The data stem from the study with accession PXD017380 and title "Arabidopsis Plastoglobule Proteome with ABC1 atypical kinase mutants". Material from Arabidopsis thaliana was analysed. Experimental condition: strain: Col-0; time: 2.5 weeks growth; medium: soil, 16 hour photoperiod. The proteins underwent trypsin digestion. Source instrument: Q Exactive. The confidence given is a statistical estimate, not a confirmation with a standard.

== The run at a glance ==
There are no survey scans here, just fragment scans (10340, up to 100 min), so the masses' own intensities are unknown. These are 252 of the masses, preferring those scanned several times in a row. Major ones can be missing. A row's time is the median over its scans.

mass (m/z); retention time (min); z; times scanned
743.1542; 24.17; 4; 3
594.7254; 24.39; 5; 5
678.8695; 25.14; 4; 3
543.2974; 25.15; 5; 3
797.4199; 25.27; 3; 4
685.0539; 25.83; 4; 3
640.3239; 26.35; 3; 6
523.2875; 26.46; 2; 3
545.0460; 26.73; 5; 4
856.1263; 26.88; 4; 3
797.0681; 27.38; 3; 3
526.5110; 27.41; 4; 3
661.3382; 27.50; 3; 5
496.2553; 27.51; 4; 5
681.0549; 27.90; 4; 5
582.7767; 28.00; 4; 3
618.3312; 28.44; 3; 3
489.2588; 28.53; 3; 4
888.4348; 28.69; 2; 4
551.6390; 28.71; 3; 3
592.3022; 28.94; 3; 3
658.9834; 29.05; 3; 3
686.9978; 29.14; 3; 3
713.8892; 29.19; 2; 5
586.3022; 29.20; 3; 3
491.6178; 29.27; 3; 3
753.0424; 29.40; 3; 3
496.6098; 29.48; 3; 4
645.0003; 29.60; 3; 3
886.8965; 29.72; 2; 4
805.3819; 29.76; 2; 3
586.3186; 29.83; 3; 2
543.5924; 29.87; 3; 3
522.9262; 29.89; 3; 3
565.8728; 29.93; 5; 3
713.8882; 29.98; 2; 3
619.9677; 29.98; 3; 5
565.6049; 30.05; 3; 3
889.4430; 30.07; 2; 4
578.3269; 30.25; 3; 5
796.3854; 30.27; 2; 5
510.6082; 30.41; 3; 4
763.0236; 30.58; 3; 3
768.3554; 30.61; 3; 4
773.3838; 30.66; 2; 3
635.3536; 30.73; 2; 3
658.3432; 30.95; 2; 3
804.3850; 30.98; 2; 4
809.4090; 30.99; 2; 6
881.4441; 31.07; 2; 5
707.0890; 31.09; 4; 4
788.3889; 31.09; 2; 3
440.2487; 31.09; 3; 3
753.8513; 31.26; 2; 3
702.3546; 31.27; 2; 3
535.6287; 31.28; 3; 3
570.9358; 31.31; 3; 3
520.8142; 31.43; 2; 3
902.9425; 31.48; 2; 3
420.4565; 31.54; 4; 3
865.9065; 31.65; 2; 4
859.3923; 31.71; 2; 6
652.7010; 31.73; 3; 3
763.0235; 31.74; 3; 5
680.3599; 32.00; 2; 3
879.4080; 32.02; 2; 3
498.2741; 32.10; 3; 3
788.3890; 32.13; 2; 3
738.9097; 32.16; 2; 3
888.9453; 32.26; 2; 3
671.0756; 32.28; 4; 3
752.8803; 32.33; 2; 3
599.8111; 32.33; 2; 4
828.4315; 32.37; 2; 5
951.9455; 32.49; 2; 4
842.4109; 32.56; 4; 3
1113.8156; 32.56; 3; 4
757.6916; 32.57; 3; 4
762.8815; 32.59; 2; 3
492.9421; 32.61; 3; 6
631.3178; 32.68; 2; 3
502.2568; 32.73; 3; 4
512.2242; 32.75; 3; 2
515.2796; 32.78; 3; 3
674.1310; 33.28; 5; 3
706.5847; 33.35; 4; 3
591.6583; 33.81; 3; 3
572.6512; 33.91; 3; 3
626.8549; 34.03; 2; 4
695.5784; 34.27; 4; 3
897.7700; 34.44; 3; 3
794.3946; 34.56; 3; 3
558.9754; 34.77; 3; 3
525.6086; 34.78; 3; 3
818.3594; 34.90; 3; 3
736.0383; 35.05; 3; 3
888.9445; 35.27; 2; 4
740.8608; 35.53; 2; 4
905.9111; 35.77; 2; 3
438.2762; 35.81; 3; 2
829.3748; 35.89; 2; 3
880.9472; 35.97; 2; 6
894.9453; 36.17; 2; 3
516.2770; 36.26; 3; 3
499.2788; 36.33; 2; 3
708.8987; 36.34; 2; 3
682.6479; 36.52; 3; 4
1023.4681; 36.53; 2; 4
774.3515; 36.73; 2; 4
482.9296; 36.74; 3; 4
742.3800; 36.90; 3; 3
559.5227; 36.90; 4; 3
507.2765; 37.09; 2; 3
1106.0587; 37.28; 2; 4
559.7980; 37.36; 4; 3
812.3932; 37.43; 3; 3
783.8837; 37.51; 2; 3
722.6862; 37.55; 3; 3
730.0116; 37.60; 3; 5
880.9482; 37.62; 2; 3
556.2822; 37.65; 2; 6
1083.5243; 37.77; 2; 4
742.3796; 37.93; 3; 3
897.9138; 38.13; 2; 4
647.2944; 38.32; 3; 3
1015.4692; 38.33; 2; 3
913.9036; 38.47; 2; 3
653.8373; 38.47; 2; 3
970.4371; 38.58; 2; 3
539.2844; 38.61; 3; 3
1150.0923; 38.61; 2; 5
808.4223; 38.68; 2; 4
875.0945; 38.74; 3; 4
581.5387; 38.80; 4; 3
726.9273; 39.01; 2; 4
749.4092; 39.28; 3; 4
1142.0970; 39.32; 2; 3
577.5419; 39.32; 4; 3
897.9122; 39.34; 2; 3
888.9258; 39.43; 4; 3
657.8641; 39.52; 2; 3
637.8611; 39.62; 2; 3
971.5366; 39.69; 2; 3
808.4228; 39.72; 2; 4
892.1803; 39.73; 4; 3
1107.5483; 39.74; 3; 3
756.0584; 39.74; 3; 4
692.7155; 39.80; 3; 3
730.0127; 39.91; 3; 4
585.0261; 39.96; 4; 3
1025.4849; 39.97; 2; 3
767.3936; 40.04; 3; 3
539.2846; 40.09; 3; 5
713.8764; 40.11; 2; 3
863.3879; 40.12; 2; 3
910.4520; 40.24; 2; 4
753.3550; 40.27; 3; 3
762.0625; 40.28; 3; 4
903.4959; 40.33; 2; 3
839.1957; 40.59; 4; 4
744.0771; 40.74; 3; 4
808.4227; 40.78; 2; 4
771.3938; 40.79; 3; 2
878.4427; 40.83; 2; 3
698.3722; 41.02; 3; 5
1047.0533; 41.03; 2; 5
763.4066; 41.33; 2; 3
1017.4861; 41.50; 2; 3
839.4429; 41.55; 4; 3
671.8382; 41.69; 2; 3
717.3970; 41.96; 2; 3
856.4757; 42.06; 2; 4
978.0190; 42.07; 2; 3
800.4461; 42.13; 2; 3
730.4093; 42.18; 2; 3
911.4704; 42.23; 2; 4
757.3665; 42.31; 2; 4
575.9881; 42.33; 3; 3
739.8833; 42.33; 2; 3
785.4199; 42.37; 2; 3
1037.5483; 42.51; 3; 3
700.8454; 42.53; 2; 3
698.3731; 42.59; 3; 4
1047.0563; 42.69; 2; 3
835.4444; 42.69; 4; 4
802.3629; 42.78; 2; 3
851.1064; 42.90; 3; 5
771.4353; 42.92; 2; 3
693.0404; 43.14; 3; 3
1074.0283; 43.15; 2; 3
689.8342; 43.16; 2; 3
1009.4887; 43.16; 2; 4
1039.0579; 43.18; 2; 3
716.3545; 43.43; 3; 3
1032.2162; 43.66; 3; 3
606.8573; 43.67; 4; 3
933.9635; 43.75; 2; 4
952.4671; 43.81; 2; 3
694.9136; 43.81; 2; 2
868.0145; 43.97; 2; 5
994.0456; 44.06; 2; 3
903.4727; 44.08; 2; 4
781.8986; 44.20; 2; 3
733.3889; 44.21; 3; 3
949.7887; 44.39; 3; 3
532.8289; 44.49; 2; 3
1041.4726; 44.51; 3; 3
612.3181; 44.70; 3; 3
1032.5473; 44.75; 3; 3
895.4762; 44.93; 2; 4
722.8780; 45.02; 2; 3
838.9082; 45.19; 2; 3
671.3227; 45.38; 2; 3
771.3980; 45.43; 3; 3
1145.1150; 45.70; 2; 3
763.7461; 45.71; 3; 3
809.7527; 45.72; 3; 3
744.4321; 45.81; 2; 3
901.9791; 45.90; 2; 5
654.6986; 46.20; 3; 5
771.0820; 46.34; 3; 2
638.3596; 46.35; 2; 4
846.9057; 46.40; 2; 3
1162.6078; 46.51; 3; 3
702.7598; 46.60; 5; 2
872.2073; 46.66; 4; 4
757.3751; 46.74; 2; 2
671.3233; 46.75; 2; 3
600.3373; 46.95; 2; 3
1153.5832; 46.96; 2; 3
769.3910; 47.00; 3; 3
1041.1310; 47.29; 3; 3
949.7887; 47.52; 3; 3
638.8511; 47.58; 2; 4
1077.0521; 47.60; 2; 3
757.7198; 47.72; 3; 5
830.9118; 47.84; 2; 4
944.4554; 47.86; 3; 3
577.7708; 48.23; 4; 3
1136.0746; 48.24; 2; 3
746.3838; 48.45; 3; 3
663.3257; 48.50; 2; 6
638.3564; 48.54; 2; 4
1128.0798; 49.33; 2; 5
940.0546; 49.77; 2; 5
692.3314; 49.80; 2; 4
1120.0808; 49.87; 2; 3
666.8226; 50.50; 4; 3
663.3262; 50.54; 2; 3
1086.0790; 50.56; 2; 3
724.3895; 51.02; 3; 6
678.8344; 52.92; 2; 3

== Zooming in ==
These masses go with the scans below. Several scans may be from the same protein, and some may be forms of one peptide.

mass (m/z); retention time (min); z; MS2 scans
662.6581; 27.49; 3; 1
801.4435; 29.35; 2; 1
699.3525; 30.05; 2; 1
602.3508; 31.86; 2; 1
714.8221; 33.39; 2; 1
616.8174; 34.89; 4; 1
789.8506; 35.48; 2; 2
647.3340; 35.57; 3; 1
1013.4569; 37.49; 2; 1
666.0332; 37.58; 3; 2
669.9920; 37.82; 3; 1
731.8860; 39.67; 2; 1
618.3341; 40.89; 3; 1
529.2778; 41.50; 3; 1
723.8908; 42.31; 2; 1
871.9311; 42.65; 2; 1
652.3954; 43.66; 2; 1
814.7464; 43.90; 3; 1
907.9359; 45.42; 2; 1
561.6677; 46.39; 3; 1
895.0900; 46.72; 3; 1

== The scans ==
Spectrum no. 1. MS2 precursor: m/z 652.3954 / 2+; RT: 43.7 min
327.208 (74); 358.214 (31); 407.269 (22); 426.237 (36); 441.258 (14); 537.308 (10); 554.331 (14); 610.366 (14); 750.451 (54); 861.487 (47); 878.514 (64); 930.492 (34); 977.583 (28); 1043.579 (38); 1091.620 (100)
ID: VLNVQVPFLFK
Estimated confidence: 98%
Next best: -
What each peak is: internal-PFL (358.214), y3+ (407.269), b5-NH3+ (537.308), b5+ (554.331), b7+ (750.451), y7-NH3+ (861.487), y7+ (878.514), y8+ (977.583), y9+ (1091.620)

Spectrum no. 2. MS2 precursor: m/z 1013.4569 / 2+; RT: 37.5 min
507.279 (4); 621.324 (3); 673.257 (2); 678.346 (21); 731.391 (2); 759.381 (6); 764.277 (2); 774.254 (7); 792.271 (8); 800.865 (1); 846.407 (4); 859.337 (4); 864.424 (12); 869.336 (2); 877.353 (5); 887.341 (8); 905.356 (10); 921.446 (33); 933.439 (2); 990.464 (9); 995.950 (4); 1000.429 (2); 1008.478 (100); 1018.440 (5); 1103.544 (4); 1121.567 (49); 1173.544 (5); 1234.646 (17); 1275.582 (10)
ID: GSDDVGM(+15.99)NLLASVAADEMSK
Estimated confidence: 35%
Next best: -
What each peak is: b8-H2O+ (774.254), b8+ (792.271), b9-H2O+ (887.341), b9+ (905.356), y10-H2O+ (990.464), b10-H2O+ (1000.429), y10+ (1008.478), b10+ (1018.440), y11-H2O+ (1103.544), y11+ (1121.567), y12+ (1234.646), b13+ (1275.582)

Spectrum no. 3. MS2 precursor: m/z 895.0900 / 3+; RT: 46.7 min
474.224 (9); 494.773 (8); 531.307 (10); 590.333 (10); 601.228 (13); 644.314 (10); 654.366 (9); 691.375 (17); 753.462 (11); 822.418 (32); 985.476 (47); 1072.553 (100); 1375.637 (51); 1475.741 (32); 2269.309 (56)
ID: EAM(+15.99)STTPFQTVVENFYMTNSITR
Estimated confidence: 60%
Next best: -
What each peak is: y5+ (590.333), y6+ (691.375), y7+ (822.418), y8+ (985.476), y11+ (1375.637)

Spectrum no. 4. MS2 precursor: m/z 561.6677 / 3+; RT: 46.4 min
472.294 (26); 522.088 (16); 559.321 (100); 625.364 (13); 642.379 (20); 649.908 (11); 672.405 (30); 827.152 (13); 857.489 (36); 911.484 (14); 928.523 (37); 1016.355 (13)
ID: TTLLNVLAGQLSLSPR
Estimated confidence: 90%
Next best: -
What each peak is: y4+ (472.294), y5+ (559.321), b6-NH3+ (625.364), b6+ (642.379), y6+ (672.405), y8+ (857.489), y9-NH3+ (911.484), y9+ (928.523)

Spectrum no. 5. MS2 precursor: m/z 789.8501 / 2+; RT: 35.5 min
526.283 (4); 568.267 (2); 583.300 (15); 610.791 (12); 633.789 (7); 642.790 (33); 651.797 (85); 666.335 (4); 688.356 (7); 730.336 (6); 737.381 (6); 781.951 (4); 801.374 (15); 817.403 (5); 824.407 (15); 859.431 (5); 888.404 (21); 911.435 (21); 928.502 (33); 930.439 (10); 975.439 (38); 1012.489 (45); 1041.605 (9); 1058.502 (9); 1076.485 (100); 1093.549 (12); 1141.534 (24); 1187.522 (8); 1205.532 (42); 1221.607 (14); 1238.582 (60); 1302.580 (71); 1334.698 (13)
ID: FEPETSSAM(+15.99)GFGFR
Estimated confidence: 99%
Next best: -
What each peak is: y4+ (526.283), y5+ (583.300), y12-H2O++ (642.790), y12++ (651.797), y6-CH4SO+ (666.335), y6+ (730.336), y7+ (801.374), y8-CH4SO+ (824.407), y8+ (888.404), y9-CH4SO+ (911.435), y9+ (975.439), y10-CH4SO+ (1012.489), y10+ (1076.485), y11-CH4SO+ (1141.534), y11-H2O+ (1187.522), y11+ (1205.532), y12-CH4SO+ (1238.582), y12+ (1302.580)

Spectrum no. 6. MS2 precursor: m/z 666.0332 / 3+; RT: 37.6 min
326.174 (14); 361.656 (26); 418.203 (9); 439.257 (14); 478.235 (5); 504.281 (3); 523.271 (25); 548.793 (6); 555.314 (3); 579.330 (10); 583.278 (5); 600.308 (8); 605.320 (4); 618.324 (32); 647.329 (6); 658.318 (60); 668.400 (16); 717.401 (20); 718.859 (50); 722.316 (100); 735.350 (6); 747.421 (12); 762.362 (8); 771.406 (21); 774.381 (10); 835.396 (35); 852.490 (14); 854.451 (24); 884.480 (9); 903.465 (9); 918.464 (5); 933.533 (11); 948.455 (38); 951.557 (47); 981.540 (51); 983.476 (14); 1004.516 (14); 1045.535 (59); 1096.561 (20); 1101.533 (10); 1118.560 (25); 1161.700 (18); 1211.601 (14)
ID: TKPLDIPSVPILPM(+15.99)DTSR
Estimated confidence: 90%
Next best: -
What each peak is: internal-PLD (326.174), y6++ (361.656), y7++ (418.203), internal-PLDI (439.257), y4+ (478.235), y9++ (523.271), b5+ (555.314), y6-CH4SO+ (658.318), b6+ (668.400), y6+ (722.316), y7-CH4SO+ (771.406), y7+ (835.396), b8+ (852.490), y8-CH4SO+ (884.480), b9-H2O+ (933.533), b9+ (951.557), y9-CH4SO+ (981.540), y9+ (1045.535), b11+ (1161.700)

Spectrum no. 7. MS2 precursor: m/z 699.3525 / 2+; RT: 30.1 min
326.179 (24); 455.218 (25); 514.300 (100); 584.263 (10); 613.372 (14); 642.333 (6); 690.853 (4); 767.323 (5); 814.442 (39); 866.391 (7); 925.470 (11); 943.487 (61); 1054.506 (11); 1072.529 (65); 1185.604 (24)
ID: DPLEENSVPNGVK
Estimated confidence: 99%
Next best: -
What each peak is: b4+ (455.218), y5+ (514.300), b5+ (584.263), y6+ (613.372), b7-H2O+ (767.323), y8+ (814.442), b8-H2O+ (866.391), y9-H2O+ (925.470), y9+ (943.487), y10-H2O+ (1054.506), y10+ (1072.529), y11+ (1185.604)

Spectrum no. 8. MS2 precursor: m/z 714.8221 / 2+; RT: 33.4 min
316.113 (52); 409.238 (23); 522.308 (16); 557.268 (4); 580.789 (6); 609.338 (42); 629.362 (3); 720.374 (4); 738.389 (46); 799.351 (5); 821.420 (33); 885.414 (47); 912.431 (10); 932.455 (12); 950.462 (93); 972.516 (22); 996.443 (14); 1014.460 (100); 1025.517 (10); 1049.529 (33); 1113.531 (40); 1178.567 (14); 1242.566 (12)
ID: GEEVEM(+15.99)ESLFSR
Estimated confidence: 99%
Next best: -
What each peak is: b3+ (316.113), y4+ (522.308), y9++ (557.268), y5+ (609.338), y6-H2O+ (720.374), y6+ (738.389), y7-CH4SO+ (821.420), y7+ (885.414), y8-CH4SO+ (950.462), y8-H2O+ (996.443), y8+ (1014.460), y9-CH4SO+ (1049.529), y9+ (1113.531), y10-CH4SO+ (1178.567), y10+ (1242.566)

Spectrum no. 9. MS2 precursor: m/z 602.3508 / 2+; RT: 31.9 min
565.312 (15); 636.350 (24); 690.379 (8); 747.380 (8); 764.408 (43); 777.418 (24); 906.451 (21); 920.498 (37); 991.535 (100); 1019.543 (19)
ID: LVAGVQAAVYGR
Estimated confidence: 90%
Next best: -
What each peak is: y5+ (565.312), y6+ (636.350), y7-NH3+ (747.380), y7+ (764.408), y9+ (920.498), y10+ (991.535)

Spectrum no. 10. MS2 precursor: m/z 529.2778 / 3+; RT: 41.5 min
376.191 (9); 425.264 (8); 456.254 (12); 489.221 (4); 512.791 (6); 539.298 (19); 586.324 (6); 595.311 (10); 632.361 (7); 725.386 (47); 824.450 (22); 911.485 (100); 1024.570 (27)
ID: GEDIFISVWNLHR
Estimated confidence: 99%
Next best: -
What each peak is: internal-DIF (376.191), y3+ (425.264), y7++ (456.254), y8++ (512.791), y4+ (539.298), y9++ (586.324), y5+ (725.386), y6+ (824.450), y7+ (911.485), y8+ (1024.570)

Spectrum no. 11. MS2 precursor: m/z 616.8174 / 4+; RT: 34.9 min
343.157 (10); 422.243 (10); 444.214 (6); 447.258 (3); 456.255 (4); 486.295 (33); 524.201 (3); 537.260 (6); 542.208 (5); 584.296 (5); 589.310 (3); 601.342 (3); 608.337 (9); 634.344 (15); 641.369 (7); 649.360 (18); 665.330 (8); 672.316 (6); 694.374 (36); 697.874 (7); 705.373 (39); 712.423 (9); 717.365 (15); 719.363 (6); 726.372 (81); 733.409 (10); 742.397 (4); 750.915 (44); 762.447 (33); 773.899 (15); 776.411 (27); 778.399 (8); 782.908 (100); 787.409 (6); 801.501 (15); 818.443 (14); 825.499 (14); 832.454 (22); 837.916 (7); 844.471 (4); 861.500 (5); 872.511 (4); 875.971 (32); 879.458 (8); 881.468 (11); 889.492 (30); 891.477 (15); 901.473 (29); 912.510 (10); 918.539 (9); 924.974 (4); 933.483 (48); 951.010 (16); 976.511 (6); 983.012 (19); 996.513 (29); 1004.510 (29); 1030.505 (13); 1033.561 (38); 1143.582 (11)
ID: LQEEVDSVIGDRFPTIQDM(+15.99)KK
Estimated confidence: 99%
Next best: -
What each peak is: y3+ (422.243), y4+ (537.260), y5+ (665.330), y12-CH4SO++ (694.374), y12-H2O++ (717.365), y12++ (726.372), y13-CH4SO++ (750.915), y13-H2O++ (773.899), y6+ (778.399), y13++ (782.908), y14++ (832.454), y15++ (875.971), y7+ (879.458), y16-CH4SO++ (901.473), y8-CH4SO+ (912.510), y16-NH3++ (924.974), y16++ (933.483), y17-CH4SO++ (951.010), y8+ (976.511), y17++ (983.012)

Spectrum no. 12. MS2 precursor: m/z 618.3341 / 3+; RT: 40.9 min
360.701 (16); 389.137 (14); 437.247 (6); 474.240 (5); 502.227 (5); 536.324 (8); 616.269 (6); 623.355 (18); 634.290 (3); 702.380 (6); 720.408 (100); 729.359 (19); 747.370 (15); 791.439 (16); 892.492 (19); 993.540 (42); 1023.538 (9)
ID: EYNLNLITTAPSVVYR
Estimated confidence: 99%
Next best: -
What each peak is: y6++ (360.701), y3+ (437.247), b4-H2O+ (502.227), y4+ (536.324), b5-H2O+ (616.269), y5+ (623.355), b5+ (634.290), y6+ (720.408), b6-H2O+ (729.359), b6+ (747.370), y7+ (791.439), y8+ (892.492), y9+ (993.540)

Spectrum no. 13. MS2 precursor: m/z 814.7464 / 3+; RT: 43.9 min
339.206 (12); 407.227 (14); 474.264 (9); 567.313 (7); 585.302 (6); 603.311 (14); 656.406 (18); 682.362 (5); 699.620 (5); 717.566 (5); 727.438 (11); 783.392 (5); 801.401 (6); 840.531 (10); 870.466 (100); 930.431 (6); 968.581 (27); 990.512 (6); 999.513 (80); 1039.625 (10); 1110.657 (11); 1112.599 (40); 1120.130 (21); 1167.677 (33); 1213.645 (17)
ID: LDPLQSFGDGQATLEGPIEEVAR
Estimated confidence: 90%
Next best: -
What each peak is: internal-PLQ (339.206), y7++ (407.227), y4+ (474.264), b5+ (567.313), y5-H2O+ (585.302), y5+ (603.311), y8+ (870.466), y9+ (999.513), y10+ (1112.599), y11+ (1213.645)
Probable co-eluting peptide: FAMLGAAGAIAPEILGK (2+, m/z 815.46): y7+ (727.438), y10+ (968.581), y12+ (1110.657), y13+ (1167.677)

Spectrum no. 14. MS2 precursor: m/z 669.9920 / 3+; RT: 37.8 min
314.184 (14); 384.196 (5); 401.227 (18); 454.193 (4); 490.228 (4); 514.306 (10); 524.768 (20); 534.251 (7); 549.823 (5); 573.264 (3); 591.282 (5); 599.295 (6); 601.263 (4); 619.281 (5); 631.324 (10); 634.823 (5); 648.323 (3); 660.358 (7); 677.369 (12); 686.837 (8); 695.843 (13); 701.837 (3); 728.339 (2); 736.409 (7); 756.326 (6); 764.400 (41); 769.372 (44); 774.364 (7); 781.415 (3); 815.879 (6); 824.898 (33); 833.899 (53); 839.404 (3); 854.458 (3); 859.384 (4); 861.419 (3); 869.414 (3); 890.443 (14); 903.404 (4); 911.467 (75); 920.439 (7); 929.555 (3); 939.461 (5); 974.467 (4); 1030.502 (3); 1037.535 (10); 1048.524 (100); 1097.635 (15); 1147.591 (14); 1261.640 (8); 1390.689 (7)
ID: GGNIEFENVHFSYLPER
Estimated confidence: 99%
Next best: -
What each peak is: y3-NH3+ (384.196), b5-NH3+ (454.193), y4+ (514.306), y8++ (524.768), b6-NH3+ (601.263), y10++ (631.324), y5+ (677.369), y11-H2O++ (686.837), y11++ (695.843), y6+ (764.400), y12++ (769.372), y13-H2O++ (824.898), y13++ (833.899), y14++ (890.443), y7+ (911.467), y8-H2O+ (1030.502), y8+ (1048.524), y9+ (1147.591), y10+ (1261.640), y11+ (1390.689)

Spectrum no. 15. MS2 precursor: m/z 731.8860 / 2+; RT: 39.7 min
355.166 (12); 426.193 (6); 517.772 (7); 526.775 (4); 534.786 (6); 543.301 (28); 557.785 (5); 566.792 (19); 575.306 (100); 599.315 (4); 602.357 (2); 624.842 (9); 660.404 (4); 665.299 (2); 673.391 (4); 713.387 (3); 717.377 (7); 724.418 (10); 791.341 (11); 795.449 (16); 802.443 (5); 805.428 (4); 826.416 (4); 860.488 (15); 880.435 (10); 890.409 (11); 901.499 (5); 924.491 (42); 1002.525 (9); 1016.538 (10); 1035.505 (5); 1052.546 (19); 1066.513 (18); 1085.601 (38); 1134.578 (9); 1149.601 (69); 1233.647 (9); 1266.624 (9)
ID: VDVPQEAFM(+15.99)AVLK
Estimated confidence: 99%
Next best: -
What each peak is: internal-PQE (355.166), y9-H2O++ (517.772), y9++ (526.775), y10-NH3++ (566.792), y10++ (575.306), y11++ (624.842), y6+ (724.418), y7+ (795.449), y8-CH4SO+ (860.488), y8+ (924.491), y9-NH3+ (1035.505), y9+ (1052.546), y10-CH4SO+ (1085.601), y10+ (1149.601)

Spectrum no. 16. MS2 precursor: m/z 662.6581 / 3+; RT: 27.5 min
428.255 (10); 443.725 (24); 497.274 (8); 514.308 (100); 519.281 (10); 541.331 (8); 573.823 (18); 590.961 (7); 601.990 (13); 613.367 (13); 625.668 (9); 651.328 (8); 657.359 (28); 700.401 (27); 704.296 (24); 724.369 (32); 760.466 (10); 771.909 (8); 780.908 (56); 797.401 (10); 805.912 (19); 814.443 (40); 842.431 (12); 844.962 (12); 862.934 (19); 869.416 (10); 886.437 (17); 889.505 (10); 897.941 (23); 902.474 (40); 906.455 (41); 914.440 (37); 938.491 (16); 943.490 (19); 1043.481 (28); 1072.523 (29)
Against scan 7, the neutral mass is about 588.26 Da heavier. Recurring here: that scan's y5+, y6+, y8+, y9+ and y10+. Moved by the same mass: scan 7's b4+ to 1043.481 (b10+ here).
ID: SSSNGRDPLEENSVPNGVK
Estimated confidence: 99%
Next best: -
What each peak is: y5-NH3+ (497.274), y5+ (514.308), y6+ (613.367), y7+ (700.401), b7+ (704.296), y15++ (805.912), y8+ (814.443), y16++ (862.934), a9+ (886.437), y17-NH3++ (897.941), y17++ (906.455), b9+ (914.440), y9+ (943.490), b10+ (1043.481), y10+ (1072.523)

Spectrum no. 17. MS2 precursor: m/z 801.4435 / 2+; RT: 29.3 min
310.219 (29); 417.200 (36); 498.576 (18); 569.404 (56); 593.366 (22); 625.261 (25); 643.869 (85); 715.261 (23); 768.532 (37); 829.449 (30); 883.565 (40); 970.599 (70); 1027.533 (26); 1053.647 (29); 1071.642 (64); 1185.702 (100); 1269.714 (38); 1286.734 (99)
ID: SDITNTSDAKPLVLK
Estimated confidence: 99%
Next best: -
What each peak is: b4+ (417.200), y5+ (569.404), y12++ (643.869), y7+ (768.532), y8+ (883.565), y9+ (970.599), y10-H2O+ (1053.647), y10+ (1071.642), y11+ (1185.702), y12-NH3+ (1269.714), y12+ (1286.734)

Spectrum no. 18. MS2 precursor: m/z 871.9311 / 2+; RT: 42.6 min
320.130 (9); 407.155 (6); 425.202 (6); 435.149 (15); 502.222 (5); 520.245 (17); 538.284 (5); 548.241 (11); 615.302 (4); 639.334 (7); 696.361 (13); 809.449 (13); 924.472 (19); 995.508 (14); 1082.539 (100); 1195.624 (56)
ID: LDDGFISADLGTLDYK
Estimated confidence: 99%
Next best: -
What each peak is: y3+ (425.202), internal-DDGF (435.149), a5+ (520.245), y4+ (538.284), b5+ (548.241), y5+ (639.334), y6+ (696.361), y7+ (809.449), y8+ (924.472), y9+ (995.508), y10+ (1082.539), y11+ (1195.624)

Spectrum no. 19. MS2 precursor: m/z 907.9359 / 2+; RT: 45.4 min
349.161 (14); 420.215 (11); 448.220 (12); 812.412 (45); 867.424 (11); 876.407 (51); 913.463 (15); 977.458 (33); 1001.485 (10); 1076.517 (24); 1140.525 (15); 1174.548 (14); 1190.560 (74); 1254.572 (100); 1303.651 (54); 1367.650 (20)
ID: VSNFLNYTPFM(+15.99)YFR
Estimated confidence: 90%
Next best: -
What each peak is: b4+ (448.220), y6-CH4SO+ (812.412), y6+ (876.407), y7-CH4SO+ (913.463), y7+ (977.458), y8-CH4SO+ (1076.517), y8+ (1140.525), y9-CH4SO+ (1190.560), y9+ (1254.572), y10-CH4SO+ (1303.651), y10+ (1367.650)

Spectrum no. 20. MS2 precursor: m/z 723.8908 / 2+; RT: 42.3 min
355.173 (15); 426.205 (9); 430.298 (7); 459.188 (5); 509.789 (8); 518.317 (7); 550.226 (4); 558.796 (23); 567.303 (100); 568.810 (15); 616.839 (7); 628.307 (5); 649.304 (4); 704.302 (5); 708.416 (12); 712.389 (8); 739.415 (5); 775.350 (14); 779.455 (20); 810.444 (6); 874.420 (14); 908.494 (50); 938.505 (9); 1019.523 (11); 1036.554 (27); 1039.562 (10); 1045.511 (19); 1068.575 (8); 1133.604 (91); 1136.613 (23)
Compared with scan 15, this peptide measures about 15.99 Da lighter. Moved by the same mass: that scan's y6+ to 708.416, y7+ to 779.455, y8+ to 908.494, y9+ to 1036.554, y10+ to 1133.604.
ID: VDVPQEAFMAVLK
Estimated confidence: 99%
Next best: -
What each peak is: y4+ (430.298), y10-NH3++ (558.796), y10++ (567.303), y11++ (616.839), y6+ (708.416), y7+ (779.455), y8+ (908.494), y9-NH3+ (1019.523), y9+ (1036.554), y10+ (1133.604)

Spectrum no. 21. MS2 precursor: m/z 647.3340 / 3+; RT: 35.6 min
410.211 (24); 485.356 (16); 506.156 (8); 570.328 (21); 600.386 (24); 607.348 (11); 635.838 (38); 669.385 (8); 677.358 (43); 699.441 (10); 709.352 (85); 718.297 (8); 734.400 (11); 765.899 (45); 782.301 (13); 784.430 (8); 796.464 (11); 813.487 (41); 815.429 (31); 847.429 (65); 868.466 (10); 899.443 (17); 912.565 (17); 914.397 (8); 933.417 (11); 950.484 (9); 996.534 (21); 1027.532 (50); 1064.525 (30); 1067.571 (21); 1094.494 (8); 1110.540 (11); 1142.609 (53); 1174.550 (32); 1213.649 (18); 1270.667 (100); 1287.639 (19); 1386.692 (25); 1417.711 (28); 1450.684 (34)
ID: FVYLM(+15.99)GADDVNVDKIPK
Estimated confidence: 99%
Next best: -
What each peak is: b3+ (410.211), y12++ (635.838), y13-CH4SO++ (677.358), y6+ (699.441), y13++ (709.352), y14++ (765.899), y7-NH3+ (796.464), y7+ (813.487), y15-CH4SO++ (815.429), y15++ (847.429), y8+ (912.565), y10+ (1142.609), y11+ (1213.649), y12+ (1270.667), y13+ (1417.711)

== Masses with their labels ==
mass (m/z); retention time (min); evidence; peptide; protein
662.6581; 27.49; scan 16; SSSNGRDPLEENSVPNGVK; CYP97A3
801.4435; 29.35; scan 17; SDITNTSDAKPLVLK; ABCB25
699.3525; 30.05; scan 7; DPLEENSVPNGVK; CYP97A3
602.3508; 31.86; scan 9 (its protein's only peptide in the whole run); LVAGVQAAVYGR; hypothetical protein (A0A7G2E9Y2) (rests on one peptide)
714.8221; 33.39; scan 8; GEEVEM(+15.99)ESLFSR; CYP97A3
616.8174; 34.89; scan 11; LQEEVDSVIGDRFPTIQDM(+15.99)KK; CYP97A3
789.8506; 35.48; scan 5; FEPETSSAM(+15.99)GFGFR; At5g08650
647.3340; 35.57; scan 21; FVYLM(+15.99)GADDVNVDKIPK; EMB1467
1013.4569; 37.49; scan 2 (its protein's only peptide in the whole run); GSDDVGM(+15.99)NLLASVAADEMSK (only a guess); Uncharacterized protein (A0A5S9XIU0), if the peptide is right (rests on one peptide)
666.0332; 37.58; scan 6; TKPLDIPSVPILPM(+15.99)DTSR; CYP97A3
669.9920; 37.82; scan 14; GGNIEFENVHFSYLPER; ABCB25
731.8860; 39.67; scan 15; VDVPQEAFM(+15.99)AVLK; At5g08650
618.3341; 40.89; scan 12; EYNLNLITTAPSVVYR; At5g08650
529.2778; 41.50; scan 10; GEDIFISVWNLHR; CYP97A3
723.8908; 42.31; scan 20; VDVPQEAFMAVLK; At5g08650
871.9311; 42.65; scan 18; LDDGFISADLGTLDYK; 5'-nucleotidase domain-containing protein 4 (A0A654G9M2)
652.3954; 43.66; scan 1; VLNVQVPFLFK; ABCB25
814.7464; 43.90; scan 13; LDPLQSFGDGQATLEGPIEEVAR; 5'-nucleotidase domain-containing protein 4 (A0A654G9M2)
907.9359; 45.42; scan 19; VSNFLNYTPFM(+15.99)YFR; 5'-nucleotidase domain-containing protein 4 (A0A654G9M2)
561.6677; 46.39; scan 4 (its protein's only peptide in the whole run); TTLLNVLAGQLSLSPR; ABCG7 (rests on one peptide)
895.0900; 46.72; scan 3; EAM(+15.99)STTPFQTVVENFYMTNSITR (uncertain); EMB1467, if the peptide is right

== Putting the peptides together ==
- Scans 1, 14 and 17: 3 peptides of ABC transporter B family member 25, mitochondrial (ABCB25, Q9LVM1). These scans cover residues 155-165 and 461-492 of its 728 residues.
- Scans 5, 12, 15 and 20: 3 peptides of Translation factor GUF1 homolog, chloroplastic (At5g08650, Q9FNM5). These scans cover residues 407-420, 439-454 and 663-675 of its 681 residues.
- Scans 6, 7, 8, 10, 11 and 16: 6 peptides of Protein LUTEIN DEFICIENT 5, chloroplastic (CYP97A3, Q93VK5). These scans cover residues 31-49, 238-249, 403-423, 462-474 and 570-587 of its 595 residues.
- Scans 13, 18 and 19: 3 peptides of 5'-nucleotidase domain-containing protein 4 (AN1_LOCUS25143, A0A654G9M2). These scans cover residues 115-137, 300-315 and 610-623 of its 642 residues.